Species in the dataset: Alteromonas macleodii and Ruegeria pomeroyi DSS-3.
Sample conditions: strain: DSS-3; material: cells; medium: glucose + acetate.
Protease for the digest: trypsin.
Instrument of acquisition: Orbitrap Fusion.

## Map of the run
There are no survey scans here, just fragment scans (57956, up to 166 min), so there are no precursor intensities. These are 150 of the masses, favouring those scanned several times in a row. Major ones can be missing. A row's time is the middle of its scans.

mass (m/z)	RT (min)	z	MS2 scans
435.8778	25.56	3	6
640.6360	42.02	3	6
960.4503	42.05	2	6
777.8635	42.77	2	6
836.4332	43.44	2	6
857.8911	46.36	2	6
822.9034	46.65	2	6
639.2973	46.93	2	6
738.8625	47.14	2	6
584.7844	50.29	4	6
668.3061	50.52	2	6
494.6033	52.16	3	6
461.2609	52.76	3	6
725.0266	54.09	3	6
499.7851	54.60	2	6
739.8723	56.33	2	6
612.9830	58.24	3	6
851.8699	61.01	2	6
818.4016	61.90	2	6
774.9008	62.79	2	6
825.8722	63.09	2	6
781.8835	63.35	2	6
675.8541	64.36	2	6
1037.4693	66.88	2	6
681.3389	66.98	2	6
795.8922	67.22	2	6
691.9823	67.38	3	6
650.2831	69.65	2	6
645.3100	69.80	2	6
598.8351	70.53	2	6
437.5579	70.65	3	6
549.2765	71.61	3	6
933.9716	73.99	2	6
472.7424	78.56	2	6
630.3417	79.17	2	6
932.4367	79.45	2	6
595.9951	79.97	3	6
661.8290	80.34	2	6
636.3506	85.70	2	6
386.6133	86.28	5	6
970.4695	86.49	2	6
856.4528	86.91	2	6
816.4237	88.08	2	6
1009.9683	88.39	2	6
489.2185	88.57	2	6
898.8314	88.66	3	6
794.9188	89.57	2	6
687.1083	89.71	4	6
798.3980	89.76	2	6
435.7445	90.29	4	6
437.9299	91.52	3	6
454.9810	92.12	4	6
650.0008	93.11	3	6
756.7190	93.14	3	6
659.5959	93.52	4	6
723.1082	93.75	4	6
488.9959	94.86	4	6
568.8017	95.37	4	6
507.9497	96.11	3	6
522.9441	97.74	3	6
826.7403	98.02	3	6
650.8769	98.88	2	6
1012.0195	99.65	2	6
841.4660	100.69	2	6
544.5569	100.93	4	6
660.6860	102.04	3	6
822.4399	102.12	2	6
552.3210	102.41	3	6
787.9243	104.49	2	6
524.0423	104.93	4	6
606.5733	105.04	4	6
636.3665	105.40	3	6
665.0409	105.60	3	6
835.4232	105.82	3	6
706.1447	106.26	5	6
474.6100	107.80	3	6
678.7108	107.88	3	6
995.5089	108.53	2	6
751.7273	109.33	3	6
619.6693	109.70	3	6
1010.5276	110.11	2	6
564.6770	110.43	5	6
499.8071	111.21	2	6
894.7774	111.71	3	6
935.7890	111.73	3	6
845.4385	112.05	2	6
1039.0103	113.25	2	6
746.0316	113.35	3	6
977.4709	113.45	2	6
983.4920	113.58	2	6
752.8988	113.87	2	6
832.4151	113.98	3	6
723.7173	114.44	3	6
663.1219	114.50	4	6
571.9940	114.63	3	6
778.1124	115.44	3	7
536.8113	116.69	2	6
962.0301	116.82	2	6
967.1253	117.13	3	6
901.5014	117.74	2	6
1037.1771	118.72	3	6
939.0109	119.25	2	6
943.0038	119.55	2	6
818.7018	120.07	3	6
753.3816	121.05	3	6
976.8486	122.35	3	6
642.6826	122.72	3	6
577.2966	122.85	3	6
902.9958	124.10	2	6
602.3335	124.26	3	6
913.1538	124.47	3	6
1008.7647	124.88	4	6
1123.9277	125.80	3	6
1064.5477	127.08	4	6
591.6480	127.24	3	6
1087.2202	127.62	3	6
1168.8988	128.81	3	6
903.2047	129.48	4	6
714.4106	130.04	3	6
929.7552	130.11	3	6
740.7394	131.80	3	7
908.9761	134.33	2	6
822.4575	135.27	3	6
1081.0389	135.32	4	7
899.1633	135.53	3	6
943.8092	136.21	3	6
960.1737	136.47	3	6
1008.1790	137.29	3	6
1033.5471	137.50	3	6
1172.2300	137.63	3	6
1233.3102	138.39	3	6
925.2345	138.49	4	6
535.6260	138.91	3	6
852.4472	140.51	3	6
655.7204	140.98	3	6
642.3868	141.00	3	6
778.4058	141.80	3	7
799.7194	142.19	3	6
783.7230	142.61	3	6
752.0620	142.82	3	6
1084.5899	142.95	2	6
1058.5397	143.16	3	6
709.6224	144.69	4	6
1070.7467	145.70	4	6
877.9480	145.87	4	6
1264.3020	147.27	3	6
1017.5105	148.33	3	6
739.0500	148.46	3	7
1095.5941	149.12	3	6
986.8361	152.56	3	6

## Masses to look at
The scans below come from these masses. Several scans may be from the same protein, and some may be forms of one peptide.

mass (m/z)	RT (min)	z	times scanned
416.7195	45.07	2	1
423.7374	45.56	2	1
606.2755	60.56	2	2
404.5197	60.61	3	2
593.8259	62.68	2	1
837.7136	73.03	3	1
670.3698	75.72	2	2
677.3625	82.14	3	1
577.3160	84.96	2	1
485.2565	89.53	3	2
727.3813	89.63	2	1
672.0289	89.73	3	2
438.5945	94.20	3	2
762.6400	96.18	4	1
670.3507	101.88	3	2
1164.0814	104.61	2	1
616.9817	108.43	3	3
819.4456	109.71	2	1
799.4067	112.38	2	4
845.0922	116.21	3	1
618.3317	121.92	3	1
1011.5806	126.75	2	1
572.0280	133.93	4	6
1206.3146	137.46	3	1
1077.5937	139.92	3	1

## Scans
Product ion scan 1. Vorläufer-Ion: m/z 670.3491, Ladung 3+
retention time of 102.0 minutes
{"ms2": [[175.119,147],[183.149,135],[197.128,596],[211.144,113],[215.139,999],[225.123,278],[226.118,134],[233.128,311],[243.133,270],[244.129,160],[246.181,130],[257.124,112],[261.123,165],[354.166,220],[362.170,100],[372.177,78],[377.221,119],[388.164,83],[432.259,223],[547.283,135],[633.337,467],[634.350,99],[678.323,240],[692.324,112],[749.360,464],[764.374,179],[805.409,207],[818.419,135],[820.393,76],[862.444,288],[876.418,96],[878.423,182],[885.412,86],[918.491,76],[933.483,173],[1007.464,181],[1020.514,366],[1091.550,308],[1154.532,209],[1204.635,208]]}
Identified fragments:
175.119,y1
183.149,a2
211.144,b2
226.118,internal SGV-H2O
244.129,internal SGV
362.170,internal PYT
432.259,y3
547.283,y4
678.323,y5
749.360,y6
805.409,b8
818.419,y16++
862.444,y7
918.491,b9
933.483,y8
1020.514,y9
1091.550,y10
1204.635,y11
Likeliest peptide: IPYTSSGVLASALAMDKER
Conf.: 0.99
Source protein: D-alanine--D-alanine ligase (ddl, Q5LU57)
Further peaks fit a co-eluting peptide: EIELEDKFENMGAQMVK, 3+, precursor 670.99. Ions: b2 243.133, y2 246.181, b3 372.177, y3 377.221, y6 633.337, y7 764.374, y8 878.423, y9 1007.464, y10 1154.532

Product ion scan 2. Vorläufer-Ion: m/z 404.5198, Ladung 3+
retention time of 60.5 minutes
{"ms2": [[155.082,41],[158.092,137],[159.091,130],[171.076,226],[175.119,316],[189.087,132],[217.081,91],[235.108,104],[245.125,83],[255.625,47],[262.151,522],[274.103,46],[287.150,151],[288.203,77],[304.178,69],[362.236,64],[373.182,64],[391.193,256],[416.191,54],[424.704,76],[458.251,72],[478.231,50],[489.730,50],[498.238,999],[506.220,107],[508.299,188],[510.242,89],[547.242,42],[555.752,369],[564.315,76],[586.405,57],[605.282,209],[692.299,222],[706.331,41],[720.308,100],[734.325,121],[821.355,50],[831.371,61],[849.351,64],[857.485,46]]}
Identified fragments:
158.092,y1-NH3
159.091,immonium W
175.119,y1
189.087,a2
217.081,b2
245.125,y2-NH3
262.151,y2
304.178,internal FR
373.182,y3-H2O
391.193,y3
416.191,y6-NH3++
424.704,y6++
489.730,y7-NH3++
498.238,y7++
506.220,y4
547.242,y8-NH3++
555.752,y8++
605.282,internal DFRW
692.299,y5
706.331,b5
821.355,b6
831.371,y6-NH3
Likeliest peptide: TDFRWDESR
Conf.: 0.99
Source protein: D-alanine--D-alanine ligase (ddl, Q5LU57)

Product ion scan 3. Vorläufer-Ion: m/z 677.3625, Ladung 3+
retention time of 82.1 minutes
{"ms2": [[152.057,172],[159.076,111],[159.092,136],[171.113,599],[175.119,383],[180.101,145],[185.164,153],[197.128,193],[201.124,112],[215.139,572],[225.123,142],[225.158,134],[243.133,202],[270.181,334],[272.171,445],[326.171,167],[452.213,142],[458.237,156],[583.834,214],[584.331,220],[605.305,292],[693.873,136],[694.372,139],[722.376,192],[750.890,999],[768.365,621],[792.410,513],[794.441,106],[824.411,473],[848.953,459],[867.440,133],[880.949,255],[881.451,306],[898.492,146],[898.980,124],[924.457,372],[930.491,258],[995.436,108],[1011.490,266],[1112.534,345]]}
Identified fragments:
171.113,b2
175.119,y1
270.181,b3
693.873,y13++
694.372,y13++ isotope
722.376,y14++
750.890,y15++
792.410,y16-CH4SO++
824.411,y16++
848.953,y17-CH4SO++
880.949,y17++
881.451,b10-H2O
898.492,y18-CH4SO++
930.491,y18++
Likeliest peptide: VAVLM[Oxidation]GGPSAEREVSLVSGR
Conf.: 0.90
Source protein: D-alanine--D-alanine ligase (ddl, Q5LU57)
Further peaks fit a co-eluting peptide: ELTSGVYFGEPR, 2+, precursor 677.84. Ions: b2 243.133, y2 272.171, y4 458.237, y5 605.305, y6 768.365, y7 867.440, y8 924.457, y9 1011.490, y10 1112.534

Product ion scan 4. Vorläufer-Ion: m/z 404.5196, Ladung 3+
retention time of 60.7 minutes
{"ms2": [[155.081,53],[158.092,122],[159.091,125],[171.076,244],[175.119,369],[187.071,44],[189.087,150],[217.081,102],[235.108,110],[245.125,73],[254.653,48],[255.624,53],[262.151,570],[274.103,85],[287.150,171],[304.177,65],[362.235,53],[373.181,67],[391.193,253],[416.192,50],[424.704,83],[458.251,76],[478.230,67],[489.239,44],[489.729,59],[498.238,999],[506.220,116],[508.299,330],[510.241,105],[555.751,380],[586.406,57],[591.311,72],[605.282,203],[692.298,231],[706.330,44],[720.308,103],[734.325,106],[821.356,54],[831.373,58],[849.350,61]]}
The same precursor as scan 2 and at about the same time. Shared peaks include that scan's y1, y2, y3, y4, y5, y6++, y7++ and y8++.
Identified fragments:
158.092,y1-NH3
159.091,immonium W
175.119,y1
189.087,a2
217.081,b2
245.125,y2-NH3
262.151,y2
304.177,internal FR
373.181,y3-H2O
391.193,y3
416.192,y6-NH3++
424.704,y6++
489.729,y7-NH3++
498.238,y7++
506.220,y4
555.751,y8++
605.282,internal DFRW
692.298,y5
706.330,b5
821.356,b6
831.373,y6-NH3
Likeliest peptide: TDFRWDESR
Conf.: 0.99
Source protein: D-alanine--D-alanine ligase (ddl, Q5LU57)

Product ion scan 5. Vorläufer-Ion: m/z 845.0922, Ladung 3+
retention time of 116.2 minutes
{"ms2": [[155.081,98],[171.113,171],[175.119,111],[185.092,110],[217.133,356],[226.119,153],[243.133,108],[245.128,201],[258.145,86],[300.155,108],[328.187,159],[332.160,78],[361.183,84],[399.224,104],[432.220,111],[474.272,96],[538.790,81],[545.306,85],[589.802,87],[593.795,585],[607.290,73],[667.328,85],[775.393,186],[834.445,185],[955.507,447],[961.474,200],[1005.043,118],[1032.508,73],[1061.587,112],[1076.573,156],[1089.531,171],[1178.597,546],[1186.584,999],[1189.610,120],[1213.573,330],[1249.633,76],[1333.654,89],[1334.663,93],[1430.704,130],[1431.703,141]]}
Identified fragments:
171.113,b2
258.145,b3
474.272,b10++
538.790,b11++
607.290,y11++
834.445,b9
1076.573,b11
1213.573,y11
Likeliest peptide: VASHSPVGVIELMPTSDGELYGFK
Conf.: 0.90
Source protein: Ornithine cyclodeaminase (arcB, Q5LRK6)
Further peaks fit a co-eluting peptide: GLSPFPGAWTEIAGER, 2+, precursor 844.43. Ions: y1 175.119, y3 361.183, y4 432.220, y5 545.306, y7 775.393, y8 961.474, y9 1032.508, y10 1089.531, y11 1186.584, y12 1333.654, y13 1430.704

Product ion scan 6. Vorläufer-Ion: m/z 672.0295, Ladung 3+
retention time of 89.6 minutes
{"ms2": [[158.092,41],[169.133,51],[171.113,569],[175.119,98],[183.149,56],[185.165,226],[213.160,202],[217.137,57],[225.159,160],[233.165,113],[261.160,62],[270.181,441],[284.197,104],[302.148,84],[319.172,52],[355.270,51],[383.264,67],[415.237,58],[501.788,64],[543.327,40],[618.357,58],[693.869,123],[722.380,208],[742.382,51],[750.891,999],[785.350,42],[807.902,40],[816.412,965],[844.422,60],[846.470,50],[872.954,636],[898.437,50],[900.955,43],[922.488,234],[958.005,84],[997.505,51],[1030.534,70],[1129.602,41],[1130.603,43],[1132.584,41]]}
Relative to scan 3, this peptide measures about 16.00 Da lighter. Recurring here: that scan's b2, b3, y1, y13++, y14++ and y15++. Moved by the same mass, divided by the ion's charge: that scan's y16++ to 816.412, y17++ to 872.954, y18++ to 922.488.
Identified fragments:
158.092,y1-NH3
171.113,b2
175.119,y1
185.165,internal VL-CO
213.160,internal VL
270.181,b3
284.197,internal AVL
302.148,y3-NH3
319.172,y3
355.270,a4
383.264,b4
415.237,internal AVLM
501.788,y9++
618.357,y6
693.869,y13++
722.380,y14++
742.382,b15++
750.891,y15++
807.902,y16-NH3++
816.412,y16++
846.470,y8
872.954,y17++
922.488,y18++
958.005,y19++
Likeliest peptide: VAVLMGGPSAEREVSLVSGR
Conf.: 0.99
Source protein: D-alanine--D-alanine ligase (ddl, Q5LU57)

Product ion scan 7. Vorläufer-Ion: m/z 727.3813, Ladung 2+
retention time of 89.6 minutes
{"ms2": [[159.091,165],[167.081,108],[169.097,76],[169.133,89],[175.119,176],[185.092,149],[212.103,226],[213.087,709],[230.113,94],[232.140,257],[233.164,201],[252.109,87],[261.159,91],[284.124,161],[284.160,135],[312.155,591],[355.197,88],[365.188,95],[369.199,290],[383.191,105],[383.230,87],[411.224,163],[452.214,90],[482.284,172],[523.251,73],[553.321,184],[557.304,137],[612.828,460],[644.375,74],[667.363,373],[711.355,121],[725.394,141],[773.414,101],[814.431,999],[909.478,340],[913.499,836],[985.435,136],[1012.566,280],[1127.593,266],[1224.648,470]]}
Identified fragments:
169.097,internal AP
175.119,y1
185.092,internal PD-CO
212.103,b3-H2O
213.087,internal PD
230.113,b3
232.140,y2
284.124,internal APD
312.155,internal PDV
369.199,y3
383.191,internal APDV
411.224,internal PDVV
482.284,y4
523.251,b6-H2O
553.321,y5
612.828,y11++
667.363,y6
814.431,y7
913.499,y8
1012.566,y9
1127.593,y10
1224.648,y11
Likeliest peptide: ASAPDVVFNALHGR
Conf.: 0.99
Source protein: D-alanine--D-alanine ligase (ddl, Q5LU57)
Further peaks fit a co-eluting peptide: AAVHFDQTDWVPSPAPGVER, 3+, precursor 727.02. Ions: y5 557.304, y7 725.394, y9 909.478, b9 985.435

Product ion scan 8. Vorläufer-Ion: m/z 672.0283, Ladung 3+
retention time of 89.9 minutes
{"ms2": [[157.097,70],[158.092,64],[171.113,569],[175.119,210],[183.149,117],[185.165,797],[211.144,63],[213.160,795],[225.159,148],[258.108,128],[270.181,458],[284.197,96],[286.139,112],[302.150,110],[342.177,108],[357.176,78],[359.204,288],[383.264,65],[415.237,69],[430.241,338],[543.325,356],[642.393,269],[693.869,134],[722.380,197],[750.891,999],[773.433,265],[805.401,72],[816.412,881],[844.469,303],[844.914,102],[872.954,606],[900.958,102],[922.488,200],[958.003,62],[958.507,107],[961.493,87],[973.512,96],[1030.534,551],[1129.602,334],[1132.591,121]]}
Same precursor as scan 6 and at about the same time. The peaks in common include that scan's y1, y13++, y14++, y15++, y16++, y17++, y18++ and y19++.
Identified fragments:
158.092,y1-NH3
171.113,b2
175.119,y1
185.165,internal VL-CO
213.160,internal VL
270.181,b3
284.197,internal AVL
302.150,internal LMG
383.264,b4
415.237,internal AVLM
693.869,y13++
722.380,y14++
750.891,y15++
816.412,y16++
872.954,y17++
922.488,y18++
958.003,y19++
958.507,y19++ isotope
Likeliest peptide: VAVLMGGPSAEREVSLVSGR
Conf.: 0.90
Source protein: D-alanine--D-alanine ligase (ddl, Q5LU57)

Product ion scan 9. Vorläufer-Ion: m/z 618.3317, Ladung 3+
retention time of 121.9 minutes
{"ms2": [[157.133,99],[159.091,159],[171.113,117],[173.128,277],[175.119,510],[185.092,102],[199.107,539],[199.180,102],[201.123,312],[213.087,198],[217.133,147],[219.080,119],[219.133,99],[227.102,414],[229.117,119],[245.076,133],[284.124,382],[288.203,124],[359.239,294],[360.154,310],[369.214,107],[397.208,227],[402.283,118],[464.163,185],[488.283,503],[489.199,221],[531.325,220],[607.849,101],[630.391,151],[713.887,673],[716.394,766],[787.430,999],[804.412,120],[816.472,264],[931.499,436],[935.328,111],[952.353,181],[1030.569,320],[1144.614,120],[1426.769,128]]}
Identified fragments:
159.091,immonium W
173.128,a2
175.119,y1
201.123,b2
284.124,internal PDA
397.208,internal PDAL
402.283,y3
531.325,y4
607.849,y10++
630.391,y5
713.887,y12++
816.472,y6
931.499,y7
1030.569,y8
1426.769,y12
Likeliest peptide: LSPEPDALVDWVEKVR
Conf.: 0.99
Source protein: 3-dehydroquinate dehydratase (SPO1135, Q5LUB9)
Further peaks fit a co-eluting peptide: MSMNPFDEIAVEEAIR, 3+, precursor 617.96. Ions: b2 219.080, y2 288.203, y3 359.239, b4 464.163, y4 488.283, y6 716.394, y7 787.430, b8 952.353

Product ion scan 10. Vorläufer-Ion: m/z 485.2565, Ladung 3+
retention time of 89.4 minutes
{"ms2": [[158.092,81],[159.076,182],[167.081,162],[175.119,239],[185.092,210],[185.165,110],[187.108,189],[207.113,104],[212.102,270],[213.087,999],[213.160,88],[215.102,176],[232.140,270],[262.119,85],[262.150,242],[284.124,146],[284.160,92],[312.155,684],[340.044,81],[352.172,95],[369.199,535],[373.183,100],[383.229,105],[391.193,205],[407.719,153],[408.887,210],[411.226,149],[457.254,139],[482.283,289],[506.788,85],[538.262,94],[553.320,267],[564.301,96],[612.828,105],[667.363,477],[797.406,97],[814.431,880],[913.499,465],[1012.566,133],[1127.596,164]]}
The same neutral mass as scan 7, at another charge and at about the same time. Shared peaks include scan 7's y4, y5, y6, y7, y8, y9, y10 and y11++.
Identified fragments:
158.092,y1-NH3
159.076,b2
175.119,y1
185.092,internal PD-CO
187.108,internal DV-CO
212.102,b3-H2O
213.087,internal PD
215.102,internal DV
232.140,y2
262.119,internal FN
284.124,internal APD
312.155,internal PDV
352.172,y3-NH3
369.199,y3
407.719,y7++
408.887,y11+++
411.226,internal PDVV
457.254,y8++
482.283,y4
506.788,y9++
553.320,y5
564.301,y10++
612.828,y11++
667.363,y6
797.406,y7-NH3
814.431,y7
913.499,y8
1012.566,y9
1127.596,y10
Likeliest peptide: ASAPDVVFNALHGR
Conf.: 0.99
Source protein: D-alanine--D-alanine ligase (ddl, Q5LU57)

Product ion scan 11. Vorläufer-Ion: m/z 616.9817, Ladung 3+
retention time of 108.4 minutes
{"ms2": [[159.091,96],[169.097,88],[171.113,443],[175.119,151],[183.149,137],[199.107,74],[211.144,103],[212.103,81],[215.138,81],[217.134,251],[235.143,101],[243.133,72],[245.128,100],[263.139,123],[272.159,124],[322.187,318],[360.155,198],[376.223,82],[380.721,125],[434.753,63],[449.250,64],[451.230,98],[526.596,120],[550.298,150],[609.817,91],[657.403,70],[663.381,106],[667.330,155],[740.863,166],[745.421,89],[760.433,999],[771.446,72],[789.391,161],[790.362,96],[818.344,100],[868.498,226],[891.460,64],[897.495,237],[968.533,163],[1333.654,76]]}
Identified fragments:
171.113,b2
175.119,y1
183.149,internal PL-CO
199.107,internal TP
211.144,internal PL
215.138,internal IT
217.134,internal PF-CO
245.128,internal PF
272.159,b3
322.187,y2
360.155,internal PFD
380.721,y6++
449.250,y7++
451.230,y3
526.596,y13+++
550.298,y4
609.817,y10++
663.381,y5
667.330,y11++
740.863,y12++
760.433,y6
789.391,y13++
897.495,y7
968.533,y8
1333.654,y11
Likeliest peptide: GITPFDSYAHPLVEFR
Conf.: 0.99
Source protein: Hydantoin racemase (SPO1461, Q5LTF3)
Further peaks fit a co-eluting peptide: YVLVPEPALPNGGVVIGR, 3+, precursor 617.35. Ions: b2 263.139, b3 376.223, y7 657.403, y8 771.446, y9 868.498

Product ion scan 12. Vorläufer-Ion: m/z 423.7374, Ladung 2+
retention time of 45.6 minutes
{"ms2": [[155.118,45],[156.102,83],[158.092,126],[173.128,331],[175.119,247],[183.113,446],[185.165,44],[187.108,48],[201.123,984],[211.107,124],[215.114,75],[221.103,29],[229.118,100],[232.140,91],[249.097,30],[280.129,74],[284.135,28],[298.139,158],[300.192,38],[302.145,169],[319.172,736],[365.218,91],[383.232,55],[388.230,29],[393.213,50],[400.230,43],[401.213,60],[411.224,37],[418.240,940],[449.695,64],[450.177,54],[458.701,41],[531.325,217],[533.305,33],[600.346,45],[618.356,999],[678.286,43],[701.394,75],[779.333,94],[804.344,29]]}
Relative to scan 6, the neutral mass is about 1167.61 Da lighter. Shared peaks include that scan's y1, y3 and y6.
Identified fragments:
158.092,y1-NH3
175.119,y1
187.108,internal VS
201.123,a2
211.107,b2-H2O
215.114,y2-NH3
229.118,b2
232.140,y2
298.139,b3-H2O
300.192,internal VSL
302.145,y3-NH3
319.172,y3
400.230,y4-H2O
401.213,y4-NH3
411.224,b4-H2O
418.240,y4
531.325,y5
600.346,y6-H2O
618.356,y6
Likeliest peptide: EVSLVSGR
Conf.: 0.99
Source protein: D-alanine--D-alanine ligase (ddl, Q5LU57)

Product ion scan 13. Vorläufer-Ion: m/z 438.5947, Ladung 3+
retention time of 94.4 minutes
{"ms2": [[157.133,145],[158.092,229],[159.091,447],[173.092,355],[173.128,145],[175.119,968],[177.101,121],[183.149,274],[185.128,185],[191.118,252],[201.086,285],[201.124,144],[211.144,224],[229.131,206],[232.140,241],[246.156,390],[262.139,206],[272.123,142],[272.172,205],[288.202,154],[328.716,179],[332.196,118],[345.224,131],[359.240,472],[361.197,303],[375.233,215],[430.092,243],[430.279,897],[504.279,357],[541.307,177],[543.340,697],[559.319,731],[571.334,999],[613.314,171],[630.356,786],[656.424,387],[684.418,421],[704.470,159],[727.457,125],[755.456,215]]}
Identified fragments:
157.133,internal IA-CO
158.092,y1-NH3
173.092,internal AE-CO
175.119,y1
177.101,a2
183.149,internal PL-CO
185.128,internal IA
201.086,internal AE
211.144,internal PL
229.131,y2-NH3
246.156,y2
272.123,internal AEA
359.240,y3
361.197,b3
430.279,y4
541.307,y5-H2O
543.340,a5
559.319,y5
571.334,b5
630.356,y6
656.424,a6
684.418,b6
727.457,a7
755.456,b7
Likeliest peptide: GFRPLIAEALAR
Conf.: 0.99
Source protein: 3-dehydroquinate dehydratase (SPO1135, Q5LUB9)

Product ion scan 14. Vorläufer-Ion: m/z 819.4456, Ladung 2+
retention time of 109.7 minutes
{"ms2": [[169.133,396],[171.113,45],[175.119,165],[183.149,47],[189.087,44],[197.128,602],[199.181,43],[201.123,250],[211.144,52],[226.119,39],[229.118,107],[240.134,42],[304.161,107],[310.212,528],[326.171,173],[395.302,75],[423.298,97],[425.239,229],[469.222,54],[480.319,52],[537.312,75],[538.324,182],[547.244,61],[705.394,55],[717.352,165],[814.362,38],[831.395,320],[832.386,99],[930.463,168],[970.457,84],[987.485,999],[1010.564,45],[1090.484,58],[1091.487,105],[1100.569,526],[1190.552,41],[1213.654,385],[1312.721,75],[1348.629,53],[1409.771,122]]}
Identified fragments:
169.133,internal PV-CO
171.113,internal LG
175.119,y1
183.149,internal IP-CO
197.128,internal PV
201.123,a2
211.144,internal IP
229.118,b2
304.161,y2
310.212,internal IPV
326.171,b3
423.298,internal IPVL
425.239,b4
480.319,internal PVLLG
538.324,b5
547.244,y4
705.394,y13++
717.352,y6
814.362,y7-NH3
831.395,y7
930.463,y8
970.457,y9-NH3
987.485,y9
1100.569,y10
1213.654,y11
1312.721,y12
1409.771,y13
Likeliest peptide: DIPVLLGVNGLNEER
Conf.: 0.99
Source protein: 3-dehydroquinate dehydratase (SPO1135, Q5LUB9)

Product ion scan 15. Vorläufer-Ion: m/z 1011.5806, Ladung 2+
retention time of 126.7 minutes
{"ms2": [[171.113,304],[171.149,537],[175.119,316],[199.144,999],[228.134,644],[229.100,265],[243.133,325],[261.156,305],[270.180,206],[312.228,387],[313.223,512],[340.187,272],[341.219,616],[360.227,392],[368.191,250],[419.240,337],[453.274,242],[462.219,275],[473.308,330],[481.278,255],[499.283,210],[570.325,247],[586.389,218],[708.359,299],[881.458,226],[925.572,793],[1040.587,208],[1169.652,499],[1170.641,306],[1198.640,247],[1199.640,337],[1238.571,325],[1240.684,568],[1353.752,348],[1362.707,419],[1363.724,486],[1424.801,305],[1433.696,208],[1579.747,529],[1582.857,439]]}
Identified fragments:
171.113,b2
228.134,b3
261.156,y2
270.180,internal VGL
313.223,a4
340.187,internal PEL
341.219,b4
360.227,y3
453.274,internal PELL
473.308,y4
586.389,y5
925.572,y8
1040.587,y9
1169.652,y10
1240.684,y11
1353.752,y12
1424.801,y13
1582.857,y15
Likeliest peptide: AVGLVSAALAEDPELLIVNK
Conf.: 0.99
Source protein: 3-dehydroquinate dehydratase (SPO1135, Q5LUB9)
Further peaks fit a co-eluting peptide: VVIEPMLTDQWFVDAEK, 2+, precursor 1010.51. Ions: b2 199.144, b3 312.228, y4 462.219, y6 708.359, y10 1238.571, y13 1579.747

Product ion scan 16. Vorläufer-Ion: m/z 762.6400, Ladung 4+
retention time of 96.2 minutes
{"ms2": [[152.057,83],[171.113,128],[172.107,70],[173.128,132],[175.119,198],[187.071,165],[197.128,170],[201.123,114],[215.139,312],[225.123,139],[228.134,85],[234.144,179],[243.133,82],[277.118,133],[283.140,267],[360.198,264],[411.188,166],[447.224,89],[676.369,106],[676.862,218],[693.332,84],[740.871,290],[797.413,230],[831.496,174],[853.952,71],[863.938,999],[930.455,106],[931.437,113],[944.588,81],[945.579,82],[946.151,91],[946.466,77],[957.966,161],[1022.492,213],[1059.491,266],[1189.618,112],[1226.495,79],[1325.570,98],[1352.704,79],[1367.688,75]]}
Identified fragments:
175.119,y1
283.140,internal PGQ
740.871,y14++
797.413,y15++
853.952,y16++
930.455,b9
1059.491,b10
1189.618,y11
Likeliest peptide: VSGVHAMTFEPGQILGAYGDTDKAAEVKR
Conf.: 0.90
Source protein: Hydantoin racemase (SPO1461, Q5LTF3)

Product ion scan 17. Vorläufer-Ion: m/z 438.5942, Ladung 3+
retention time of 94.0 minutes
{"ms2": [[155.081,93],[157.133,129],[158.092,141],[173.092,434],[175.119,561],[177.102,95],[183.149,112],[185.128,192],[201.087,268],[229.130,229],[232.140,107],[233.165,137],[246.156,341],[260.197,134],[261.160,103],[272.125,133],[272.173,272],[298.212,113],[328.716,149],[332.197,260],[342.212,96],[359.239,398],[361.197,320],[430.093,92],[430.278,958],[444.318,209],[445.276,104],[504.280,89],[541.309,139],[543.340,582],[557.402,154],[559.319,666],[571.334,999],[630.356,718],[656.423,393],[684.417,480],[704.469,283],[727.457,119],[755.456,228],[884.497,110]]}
Same precursor as scan 13 and at about the same time. The peaks in common include scan 13's b6, b7, y1, y2, y3, y4, y5 and y6.
Identified fragments:
157.133,internal IA-CO
158.092,y1-NH3
173.092,internal AE-CO
175.119,y1
177.102,a2
185.128,internal IA
201.087,internal AE
229.130,y2-NH3
246.156,y2
272.125,internal AEA
298.212,internal LIA
342.212,y3-NH3
359.239,y3
361.197,b3
430.278,y4
541.309,y5-H2O
543.340,a5
559.319,y5
571.334,b5
630.356,y6
656.423,a6
684.417,b6
727.457,a7
755.456,b7
884.497,b8
Likeliest peptide: GFRPLIAEALAR
Conf.: 0.99
Source protein: 3-dehydroquinate dehydratase (SPO1135, Q5LUB9)

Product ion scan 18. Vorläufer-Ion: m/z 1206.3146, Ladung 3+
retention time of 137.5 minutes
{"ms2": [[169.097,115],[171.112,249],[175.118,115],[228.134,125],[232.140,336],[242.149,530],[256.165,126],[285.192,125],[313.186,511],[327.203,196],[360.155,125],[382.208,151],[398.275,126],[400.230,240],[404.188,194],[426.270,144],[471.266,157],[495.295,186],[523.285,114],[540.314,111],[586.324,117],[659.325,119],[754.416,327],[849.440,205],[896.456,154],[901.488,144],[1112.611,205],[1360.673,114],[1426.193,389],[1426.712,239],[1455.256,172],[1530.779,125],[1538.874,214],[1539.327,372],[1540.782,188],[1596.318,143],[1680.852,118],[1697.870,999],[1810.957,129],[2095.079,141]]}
Identified fragments:
169.097,internal PA
171.112,b2
175.118,y1
228.134,internal LN
232.140,y2
242.149,b3
256.165,internal AAL
285.192,a4
313.186,b4
360.155,internal PDF
398.275,a5
404.188,y4
426.270,b5
523.285,b6-NH3
540.314,b6
586.324,internal PDFLL
849.440,y17++
1112.611,y11
1455.256,y28++
1530.779,y30-NH3++
1596.318,y31++
1697.870,y17
1810.957,y18
Likeliest peptide: AVAALNPAPDFLLIDGN[Deamidated]LIPAGLSC[Carbamidomethyl]PAEAVIKGDGR
Conf.: 0.50
Other possibilities: AVAALNPAPDFLLIDGNLIPAGLSC[Carbamidomethyl]PAEAVIKGDGR isolated at M+1 0.35
Source protein: Ribonuclease HII (rnhB, Q5LMW0)

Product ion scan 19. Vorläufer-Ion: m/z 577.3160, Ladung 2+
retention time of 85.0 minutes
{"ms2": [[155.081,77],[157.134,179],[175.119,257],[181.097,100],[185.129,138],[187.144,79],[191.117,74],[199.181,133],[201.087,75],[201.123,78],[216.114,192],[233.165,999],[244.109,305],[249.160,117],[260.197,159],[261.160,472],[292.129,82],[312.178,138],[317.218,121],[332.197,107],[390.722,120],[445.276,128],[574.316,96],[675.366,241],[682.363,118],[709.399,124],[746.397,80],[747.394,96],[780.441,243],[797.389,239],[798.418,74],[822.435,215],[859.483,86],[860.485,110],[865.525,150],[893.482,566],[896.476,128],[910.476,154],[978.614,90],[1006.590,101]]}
Identified fragments:
157.134,internal LA-CO
185.129,internal LA
233.165,a2
261.160,b2
317.218,y3
332.197,b3
445.276,y5
574.316,y6
675.366,y7
822.435,y8
Likeliest peptide: FLAFTEGAAVK
Conf.: 0.99
Source protein: 3-dehydroquinate dehydratase (SPO1135, Q5LUB9)

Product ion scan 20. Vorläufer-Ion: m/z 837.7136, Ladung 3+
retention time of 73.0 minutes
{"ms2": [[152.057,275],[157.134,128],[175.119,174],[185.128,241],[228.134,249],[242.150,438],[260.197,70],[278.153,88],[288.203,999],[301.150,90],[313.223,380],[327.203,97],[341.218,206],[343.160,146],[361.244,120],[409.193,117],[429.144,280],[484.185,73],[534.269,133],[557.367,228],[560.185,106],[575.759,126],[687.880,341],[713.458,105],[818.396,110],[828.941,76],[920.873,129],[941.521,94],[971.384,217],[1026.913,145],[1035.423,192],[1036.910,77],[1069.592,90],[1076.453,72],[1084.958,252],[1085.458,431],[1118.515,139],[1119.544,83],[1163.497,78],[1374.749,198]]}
Identified fragments:
157.134,a2
175.119,y1
185.128,b2
228.134,internal VQ
242.150,b3
288.203,y2
313.223,a4
327.203,internal VVQ
341.218,b4
534.269,y4
575.759,y9++
920.873,y15++
1026.913,y17-NH3++
1035.423,y17++
1076.453,y18-NH3++
1084.958,y18++
1085.458,y18++ isotope
Likeliest peptide: LAGVVQTNTEC[Carbamidomethyl]ADNARC[Carbamidomethyl]DMDLR isolated at M+2
Conf.: 0.90
Source protein: 3-dehydroquinate dehydratase (SPO1135, Q5LUB9)

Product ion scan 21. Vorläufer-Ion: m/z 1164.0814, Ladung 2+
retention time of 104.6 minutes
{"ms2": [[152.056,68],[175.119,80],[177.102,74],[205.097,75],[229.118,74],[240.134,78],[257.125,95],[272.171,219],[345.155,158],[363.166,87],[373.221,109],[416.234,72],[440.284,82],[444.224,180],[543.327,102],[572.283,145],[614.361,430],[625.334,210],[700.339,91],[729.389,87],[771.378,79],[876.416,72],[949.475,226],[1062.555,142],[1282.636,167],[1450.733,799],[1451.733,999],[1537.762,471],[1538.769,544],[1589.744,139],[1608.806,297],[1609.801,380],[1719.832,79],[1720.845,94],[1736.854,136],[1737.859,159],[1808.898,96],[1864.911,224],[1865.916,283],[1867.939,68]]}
Identified fragments:
175.119,y1
177.102,a2
205.097,b2
257.125,internal GAQ
272.171,y2
345.155,b4-H2O
363.166,b4
373.221,y3
444.224,b5-H2O
543.327,y5
572.283,b7-H2O
614.361,y6
700.339,b8-H2O
729.389,y7
771.378,b9-H2O
876.416,b10
949.475,y9
1062.555,y10
1282.636,y12
1450.733,y14
1451.733,y14 isotope
1537.762,y15
1538.769,y15 isotope
1608.806,y16
1609.801,y16 isotope
1719.832,y17-NH3
1720.845,y17-NH3 isotope
1736.854,y17
1737.859,y17 isotope
1864.911,y19
1865.916,y19 isotope
Likeliest peptide: GFGTVGAQASPAGYLGYDAGLTPR isolated at M+1
Conf.: 0.90
Source protein: Oligopeptide/dipeptide ABC transporter, periplasmic substrate-binding protein (SPO3774, Q5LLZ1)

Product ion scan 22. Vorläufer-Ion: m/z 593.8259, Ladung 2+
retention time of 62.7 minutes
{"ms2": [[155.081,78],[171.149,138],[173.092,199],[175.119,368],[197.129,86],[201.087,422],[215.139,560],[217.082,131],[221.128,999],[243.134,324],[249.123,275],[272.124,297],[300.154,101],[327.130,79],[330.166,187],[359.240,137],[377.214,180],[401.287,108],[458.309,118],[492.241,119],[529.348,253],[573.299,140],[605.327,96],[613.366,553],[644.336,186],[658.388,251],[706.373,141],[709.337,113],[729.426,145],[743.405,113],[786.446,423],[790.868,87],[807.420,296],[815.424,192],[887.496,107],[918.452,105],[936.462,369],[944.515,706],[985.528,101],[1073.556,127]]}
Identified fragments:
175.119,y1
215.139,a2
243.134,b2
272.124,internal AEA
300.154,b3
359.240,y3
458.309,y4
529.348,y5
658.388,y6
729.426,y7
786.446,y8
887.496,y9
944.515,y10
1073.556,y11
Likeliest peptide: LEGTGAEAVLAR
Conf.: 0.99
Source protein: Sarcosine oxidase, gamma subunit family (SPO1747, Q5LSM0)
Further peaks fit a co-eluting peptide: TFETTLDTTR, 2+, precursor 592.79. Ions: b2 249.123, y3 377.214, y4 492.241, y5 605.327, y6 706.373, y7 807.420, y8 936.462

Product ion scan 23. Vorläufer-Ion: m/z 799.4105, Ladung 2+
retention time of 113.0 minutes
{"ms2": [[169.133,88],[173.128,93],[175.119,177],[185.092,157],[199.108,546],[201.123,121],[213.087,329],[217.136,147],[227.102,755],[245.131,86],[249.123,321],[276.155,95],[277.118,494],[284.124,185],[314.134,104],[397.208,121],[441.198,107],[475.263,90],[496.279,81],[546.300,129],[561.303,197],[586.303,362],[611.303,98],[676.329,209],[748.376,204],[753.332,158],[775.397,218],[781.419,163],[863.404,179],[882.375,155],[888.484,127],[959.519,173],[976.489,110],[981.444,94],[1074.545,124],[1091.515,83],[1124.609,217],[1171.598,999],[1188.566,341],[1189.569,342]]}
Relative to scan 9, the neutral mass is about 255.17 Da lighter. The peaks in common include that scan's b2. Shifted by that mass: that scan's y4 to 276.155 (y2 here), y6 to 561.303 (y4 here), y7 to 676.329 (y5 here), y8 to 775.397 (y6 here), y12 to 1171.598 (y10 here).
Identified fragments:
173.128,a2
201.123,b2
276.155,y2
284.124,internal PDA
314.134,internal SPE
397.208,internal PDAL
496.279,internal PDALV
561.303,y4
586.303,y10++
611.303,internal PDALVD
676.329,y5
775.397,y6
888.484,y7
959.519,y8
1074.545,y9
1171.598,y10
Likeliest peptide: LSPEPDALVDWVEK
Conf.: 0.99
Source protein: 3-dehydroquinate dehydratase (SPO1135, Q5LUB9)
Further peaks fit a co-eluting peptide: FEMPDLDAMAAATGR, 2+, precursor 798.36. Ions: y1 175.119, b2 277.118, y5 475.263, y6 546.300, y8 748.376, y9 863.404, y10 976.489, y11 1091.515, y12 1188.566

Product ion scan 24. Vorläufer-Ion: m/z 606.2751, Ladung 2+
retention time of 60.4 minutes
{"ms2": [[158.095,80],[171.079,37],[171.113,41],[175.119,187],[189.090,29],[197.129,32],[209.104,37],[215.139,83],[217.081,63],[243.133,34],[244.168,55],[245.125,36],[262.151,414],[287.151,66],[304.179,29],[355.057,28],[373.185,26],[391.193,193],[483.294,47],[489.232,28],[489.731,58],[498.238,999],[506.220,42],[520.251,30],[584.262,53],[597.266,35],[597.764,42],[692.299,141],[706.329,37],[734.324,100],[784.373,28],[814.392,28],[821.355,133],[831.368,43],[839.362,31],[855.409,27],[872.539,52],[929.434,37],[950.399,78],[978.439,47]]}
Same neutral mass as scan 4, at another charge and at about the same time. Recurring here: that scan's b5, b6, y1, y2, y3, y4, y5 and y7++.
Identified fragments:
158.095,y1-NH3
175.119,y1
189.090,a2
217.081,b2
245.125,y2-NH3
262.151,y2
304.179,internal FR
373.185,y3-H2O
391.193,y3
489.232,y7-H2O++
498.238,y7++
506.220,y4
520.251,b4
597.266,parent-H2O++
597.764,parent-NH3++
692.299,y5
706.329,b5
821.355,b6
831.368,y6-NH3
950.399,b7
978.439,y7-NH3
Likeliest peptide: TDFRWDESR
Conf.: 0.99
Source protein: D-alanine--D-alanine ligase (ddl, Q5LU57)

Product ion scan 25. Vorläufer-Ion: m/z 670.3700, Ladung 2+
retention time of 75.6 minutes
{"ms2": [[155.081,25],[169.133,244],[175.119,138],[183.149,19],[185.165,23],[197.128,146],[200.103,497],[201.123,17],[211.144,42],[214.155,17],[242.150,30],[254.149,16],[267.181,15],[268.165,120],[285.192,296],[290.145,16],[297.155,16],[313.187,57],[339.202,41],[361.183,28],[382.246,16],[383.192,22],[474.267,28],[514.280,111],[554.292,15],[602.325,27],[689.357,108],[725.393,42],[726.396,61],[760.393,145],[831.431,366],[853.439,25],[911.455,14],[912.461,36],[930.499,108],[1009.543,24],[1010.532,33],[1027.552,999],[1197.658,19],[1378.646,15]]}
Identified fragments:
169.133,internal PV-CO
175.119,y1
183.149,internal LP-CO
197.128,internal PV
200.103,b3
211.144,internal LP
214.155,internal QL-CO
242.150,internal QL
268.165,internal GLP
285.192,a4
290.145,y2
313.187,b4
339.202,internal AGLP
361.183,y3
474.267,y4
514.280,y10++
554.292,internal PVAASQ
602.325,y5
689.357,y6
760.393,y7
831.431,y8
930.499,y9
1009.543,y10-H2O
1010.532,y10-NH3
1027.552,y10
1197.658,y12
Likeliest peptide: AAGLPVAASQLADR
Conf.: 0.99
Source protein: D-alanine--D-alanine ligase (ddl, Q5LU57)

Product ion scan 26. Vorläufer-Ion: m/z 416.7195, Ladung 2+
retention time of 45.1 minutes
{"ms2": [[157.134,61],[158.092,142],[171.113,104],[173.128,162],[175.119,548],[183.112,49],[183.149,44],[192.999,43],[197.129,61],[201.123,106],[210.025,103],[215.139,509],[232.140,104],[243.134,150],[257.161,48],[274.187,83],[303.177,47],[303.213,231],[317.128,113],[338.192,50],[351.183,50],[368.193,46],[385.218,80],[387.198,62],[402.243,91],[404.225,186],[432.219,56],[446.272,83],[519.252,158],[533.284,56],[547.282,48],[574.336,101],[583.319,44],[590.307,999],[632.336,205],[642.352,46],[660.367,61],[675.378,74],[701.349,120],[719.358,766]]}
Identified fragments:
158.092,y1-NH3
175.119,y1
215.139,a2
243.134,b2
257.161,y2-NH3
274.187,y2
317.128,internal GMQ
385.218,y3-NH3
402.243,y3
533.284,y4
590.307,y5
Likeliest peptide: LEGMQVR
Conf.: 0.99
Source protein: C4-dicarboxylate transport transcriptional regulatory protein (SPO2629, Q5LQ67)

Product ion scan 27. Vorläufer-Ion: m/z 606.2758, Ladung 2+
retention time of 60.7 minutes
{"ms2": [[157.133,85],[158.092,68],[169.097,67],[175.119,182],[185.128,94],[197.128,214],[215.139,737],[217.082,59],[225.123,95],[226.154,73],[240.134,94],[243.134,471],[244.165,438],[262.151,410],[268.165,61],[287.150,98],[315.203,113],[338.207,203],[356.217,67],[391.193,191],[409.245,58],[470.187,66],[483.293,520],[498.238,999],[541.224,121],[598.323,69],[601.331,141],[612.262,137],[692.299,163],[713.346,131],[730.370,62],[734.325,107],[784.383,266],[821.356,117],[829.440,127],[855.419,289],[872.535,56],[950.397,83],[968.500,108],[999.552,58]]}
Same neutral mass as scan 4, at another charge and at about the same time. Recurring here: that scan's b2, b6, y1, y2, y3, y5 and y7++.
Identified fragments:
158.092,y1-NH3
175.119,y1
217.082,b2
262.151,y2
391.193,y3
498.238,y7++
692.299,y5
821.356,b6
950.397,b7
Likeliest peptide: TDFRWDESR
Conf.: 0.99
Source protein: D-alanine--D-alanine ligase (ddl, Q5LU57)
Further peaks fit a co-eluting peptide: ELLAADDPAAPK, 2+, precursor 605.82. Ions: b2 243.134, y2 244.165, y3 315.203, b3 356.217, y5 483.293, y6 598.323, y7 713.346, y8 784.383, y9 855.419, y10 968.500

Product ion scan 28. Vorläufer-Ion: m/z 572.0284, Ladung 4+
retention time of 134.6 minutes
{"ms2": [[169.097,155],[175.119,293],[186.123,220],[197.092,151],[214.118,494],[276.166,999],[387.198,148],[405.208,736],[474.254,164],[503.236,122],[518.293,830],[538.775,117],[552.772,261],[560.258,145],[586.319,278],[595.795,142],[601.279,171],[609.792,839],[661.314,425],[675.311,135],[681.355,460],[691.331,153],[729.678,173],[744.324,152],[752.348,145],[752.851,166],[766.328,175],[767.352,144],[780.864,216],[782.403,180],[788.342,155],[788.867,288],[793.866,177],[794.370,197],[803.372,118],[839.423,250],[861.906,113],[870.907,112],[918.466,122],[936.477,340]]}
Identified fragments: no assignments
Likeliest peptide: unknown

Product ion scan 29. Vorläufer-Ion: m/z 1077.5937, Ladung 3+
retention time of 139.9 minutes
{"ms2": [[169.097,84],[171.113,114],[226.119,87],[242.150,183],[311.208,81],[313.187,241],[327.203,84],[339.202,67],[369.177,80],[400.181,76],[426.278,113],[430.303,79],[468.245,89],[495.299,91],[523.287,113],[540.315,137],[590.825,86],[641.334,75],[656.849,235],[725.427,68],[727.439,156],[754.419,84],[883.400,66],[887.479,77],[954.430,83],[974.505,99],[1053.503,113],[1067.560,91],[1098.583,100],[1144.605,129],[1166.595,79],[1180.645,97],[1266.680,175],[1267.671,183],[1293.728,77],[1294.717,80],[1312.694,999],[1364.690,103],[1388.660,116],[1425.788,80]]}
Identified fragments:
169.097,internal PA
171.113,b2
226.119,internal PAG
242.150,b3
313.187,b4
339.202,internal IPAG
369.177,internal PAEA
400.181,internal IDGN
426.278,b5
430.303,y4
468.245,internal PAEAV
523.287,b6-NH3
540.315,b6
641.334,internal PAPDFL
656.849,y13++
727.439,y7
887.479,y8
974.505,y9
1067.560,b11
1144.605,y11
1180.645,b12
1293.728,b13
1312.694,y13
1425.788,y14
Likeliest peptide: AVAALNPAPDFLLIDGNLIPAGLSC[Carbamidomethyl]PAEAVIK
Conf.: 0.90
Source protein: Ribonuclease HII (rnhB, Q5LMW0)

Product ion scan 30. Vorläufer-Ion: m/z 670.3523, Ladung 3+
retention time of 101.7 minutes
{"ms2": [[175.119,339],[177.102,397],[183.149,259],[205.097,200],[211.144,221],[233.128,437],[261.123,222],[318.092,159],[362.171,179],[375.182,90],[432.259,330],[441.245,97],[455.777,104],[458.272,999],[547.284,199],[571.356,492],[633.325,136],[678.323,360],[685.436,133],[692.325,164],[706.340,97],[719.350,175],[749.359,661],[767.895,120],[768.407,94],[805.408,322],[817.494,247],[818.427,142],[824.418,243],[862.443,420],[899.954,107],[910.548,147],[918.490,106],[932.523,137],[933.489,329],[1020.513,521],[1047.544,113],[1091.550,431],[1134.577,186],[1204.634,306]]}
Same precursor as scan 1 and at about the same time. Shared peaks include scan 1's y5, y6, y7, y8, y9, y10, y11 and y16++.
Identified fragments:
175.119,y1
183.149,a2
211.144,b2
233.128,internal PY-CO
261.123,internal PY
362.171,internal PYT
375.182,y6++
432.259,y3
547.284,y4
678.323,y5
706.340,b7
749.359,y6
767.895,y15++
805.408,b8
818.427,y16++
862.443,y7
899.954,y17++
918.490,b9
933.489,y8
1020.513,y9
1091.550,y10
1204.634,y11
Likeliest peptide: IPYTSSGVLASALAMDKER
Conf.: 0.99
Source protein: D-alanine--D-alanine ligase (ddl, Q5LU57)
Further peaks fit a co-eluting peptide: GFSDDFVIPVSR, 2+, precursor 669.84. Ions: b2 205.097, y4 458.272, y5 571.356, y7 817.494, y8 932.523, y9 1047.544, y10 1134.577

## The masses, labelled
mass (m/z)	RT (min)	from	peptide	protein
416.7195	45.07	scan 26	LEGMQVR	C4-dicarboxylate transport transcriptional regulatory protein (Q5LQ67)
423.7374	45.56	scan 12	EVSLVSGR	ddl
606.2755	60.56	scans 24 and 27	TDFRWDESR	ddl
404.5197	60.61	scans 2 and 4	TDFRWDESR	ddl
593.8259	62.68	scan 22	LEGTGAEAVLAR	Sarcosine oxidase, gamma subunit family (Q5LSM0)
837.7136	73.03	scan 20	LAGVVQTNTEC[Carbamidomethyl]ADNARC[Carbamidomethyl]DMDLR isolated at M+2	3-dehydroquinate dehydratase (Q5LUB9)
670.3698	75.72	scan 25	AAGLPVAASQLADR	ddl
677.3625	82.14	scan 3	VAVLM[Oxidation]GGPSAEREVSLVSGR	ddl
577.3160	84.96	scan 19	FLAFTEGAAVK	3-dehydroquinate dehydratase (Q5LUB9)
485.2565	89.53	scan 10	ASAPDVVFNALHGR	ddl
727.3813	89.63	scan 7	ASAPDVVFNALHGR	ddl
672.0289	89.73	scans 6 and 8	VAVLMGGPSAEREVSLVSGR	ddl
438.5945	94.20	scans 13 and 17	GFRPLIAEALAR	3-dehydroquinate dehydratase (Q5LUB9)
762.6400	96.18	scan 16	VSGVHAMTFEPGQILGAYGDTDKAAEVKR	Hydantoin racemase (Q5LTF3)
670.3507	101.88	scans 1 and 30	IPYTSSGVLASALAMDKER	ddl
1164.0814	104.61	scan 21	GFGTVGAQASPAGYLGYDAGLTPR isolated at M+1	Oligopeptide/dipeptide ABC transporter, periplasmic substrate-binding protein (Q5LLZ1)
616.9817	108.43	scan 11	GITPFDSYAHPLVEFR	Hydantoin racemase (Q5LTF3)
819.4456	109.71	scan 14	DIPVLLGVNGLNEER	3-dehydroquinate dehydratase (Q5LUB9)
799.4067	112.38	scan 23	LSPEPDALVDWVEK	3-dehydroquinate dehydratase (Q5LUB9)
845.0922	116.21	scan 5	VASHSPVGVIELMPTSDGELYGFK	arcB
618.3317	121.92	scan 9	LSPEPDALVDWVEKVR	3-dehydroquinate dehydratase (Q5LUB9)
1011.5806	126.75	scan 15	AVGLVSAALAEDPELLIVNK	3-dehydroquinate dehydratase (Q5LUB9)
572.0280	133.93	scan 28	unassigned	-
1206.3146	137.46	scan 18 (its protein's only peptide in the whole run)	AVAALNPAPDFLLIDGN[Deamidated]LIPAGLSC[Carbamidomethyl]PAEAVIKGDGR (uncertain)	rnhB (rests on one peptide)
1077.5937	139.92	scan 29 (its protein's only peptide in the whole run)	AVAALNPAPDFLLIDGNLIPAGLSC[Carbamidomethyl]PAEAVIK	rnhB (rests on one peptide)

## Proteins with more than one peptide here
- Scans 1, 2, 3, 4, 6, 7, 8, 10, 12, 24, 25, 27 and 30: 6 peptides of D-alanine--D-alanine ligase (ddl, Q5LU57). These scans cover residues 11-30, 58-71, 87-105, 112-125 and 250-258 of its 306 residues.
- Scans 9, 13, 14, 15, 17, 19, 20 and 23: 7 peptides of 3-dehydroquinate dehydratase (SPO1135, Q5LUB9). These scans cover residues 42-63, 94-113 and 123-176 of its 183 residues.
- Scans 11 and 16: 2 peptides of Hydantoin racemase (SPO1461, Q5LTF3). These scans cover residues 49-64 and 149-177 of its 267 residues.
- Scans 18 and 29: 2 peptides of Ribonuclease HII (rnhB, Q5LMW0). These scans cover residues 130-165 of its 234 residues.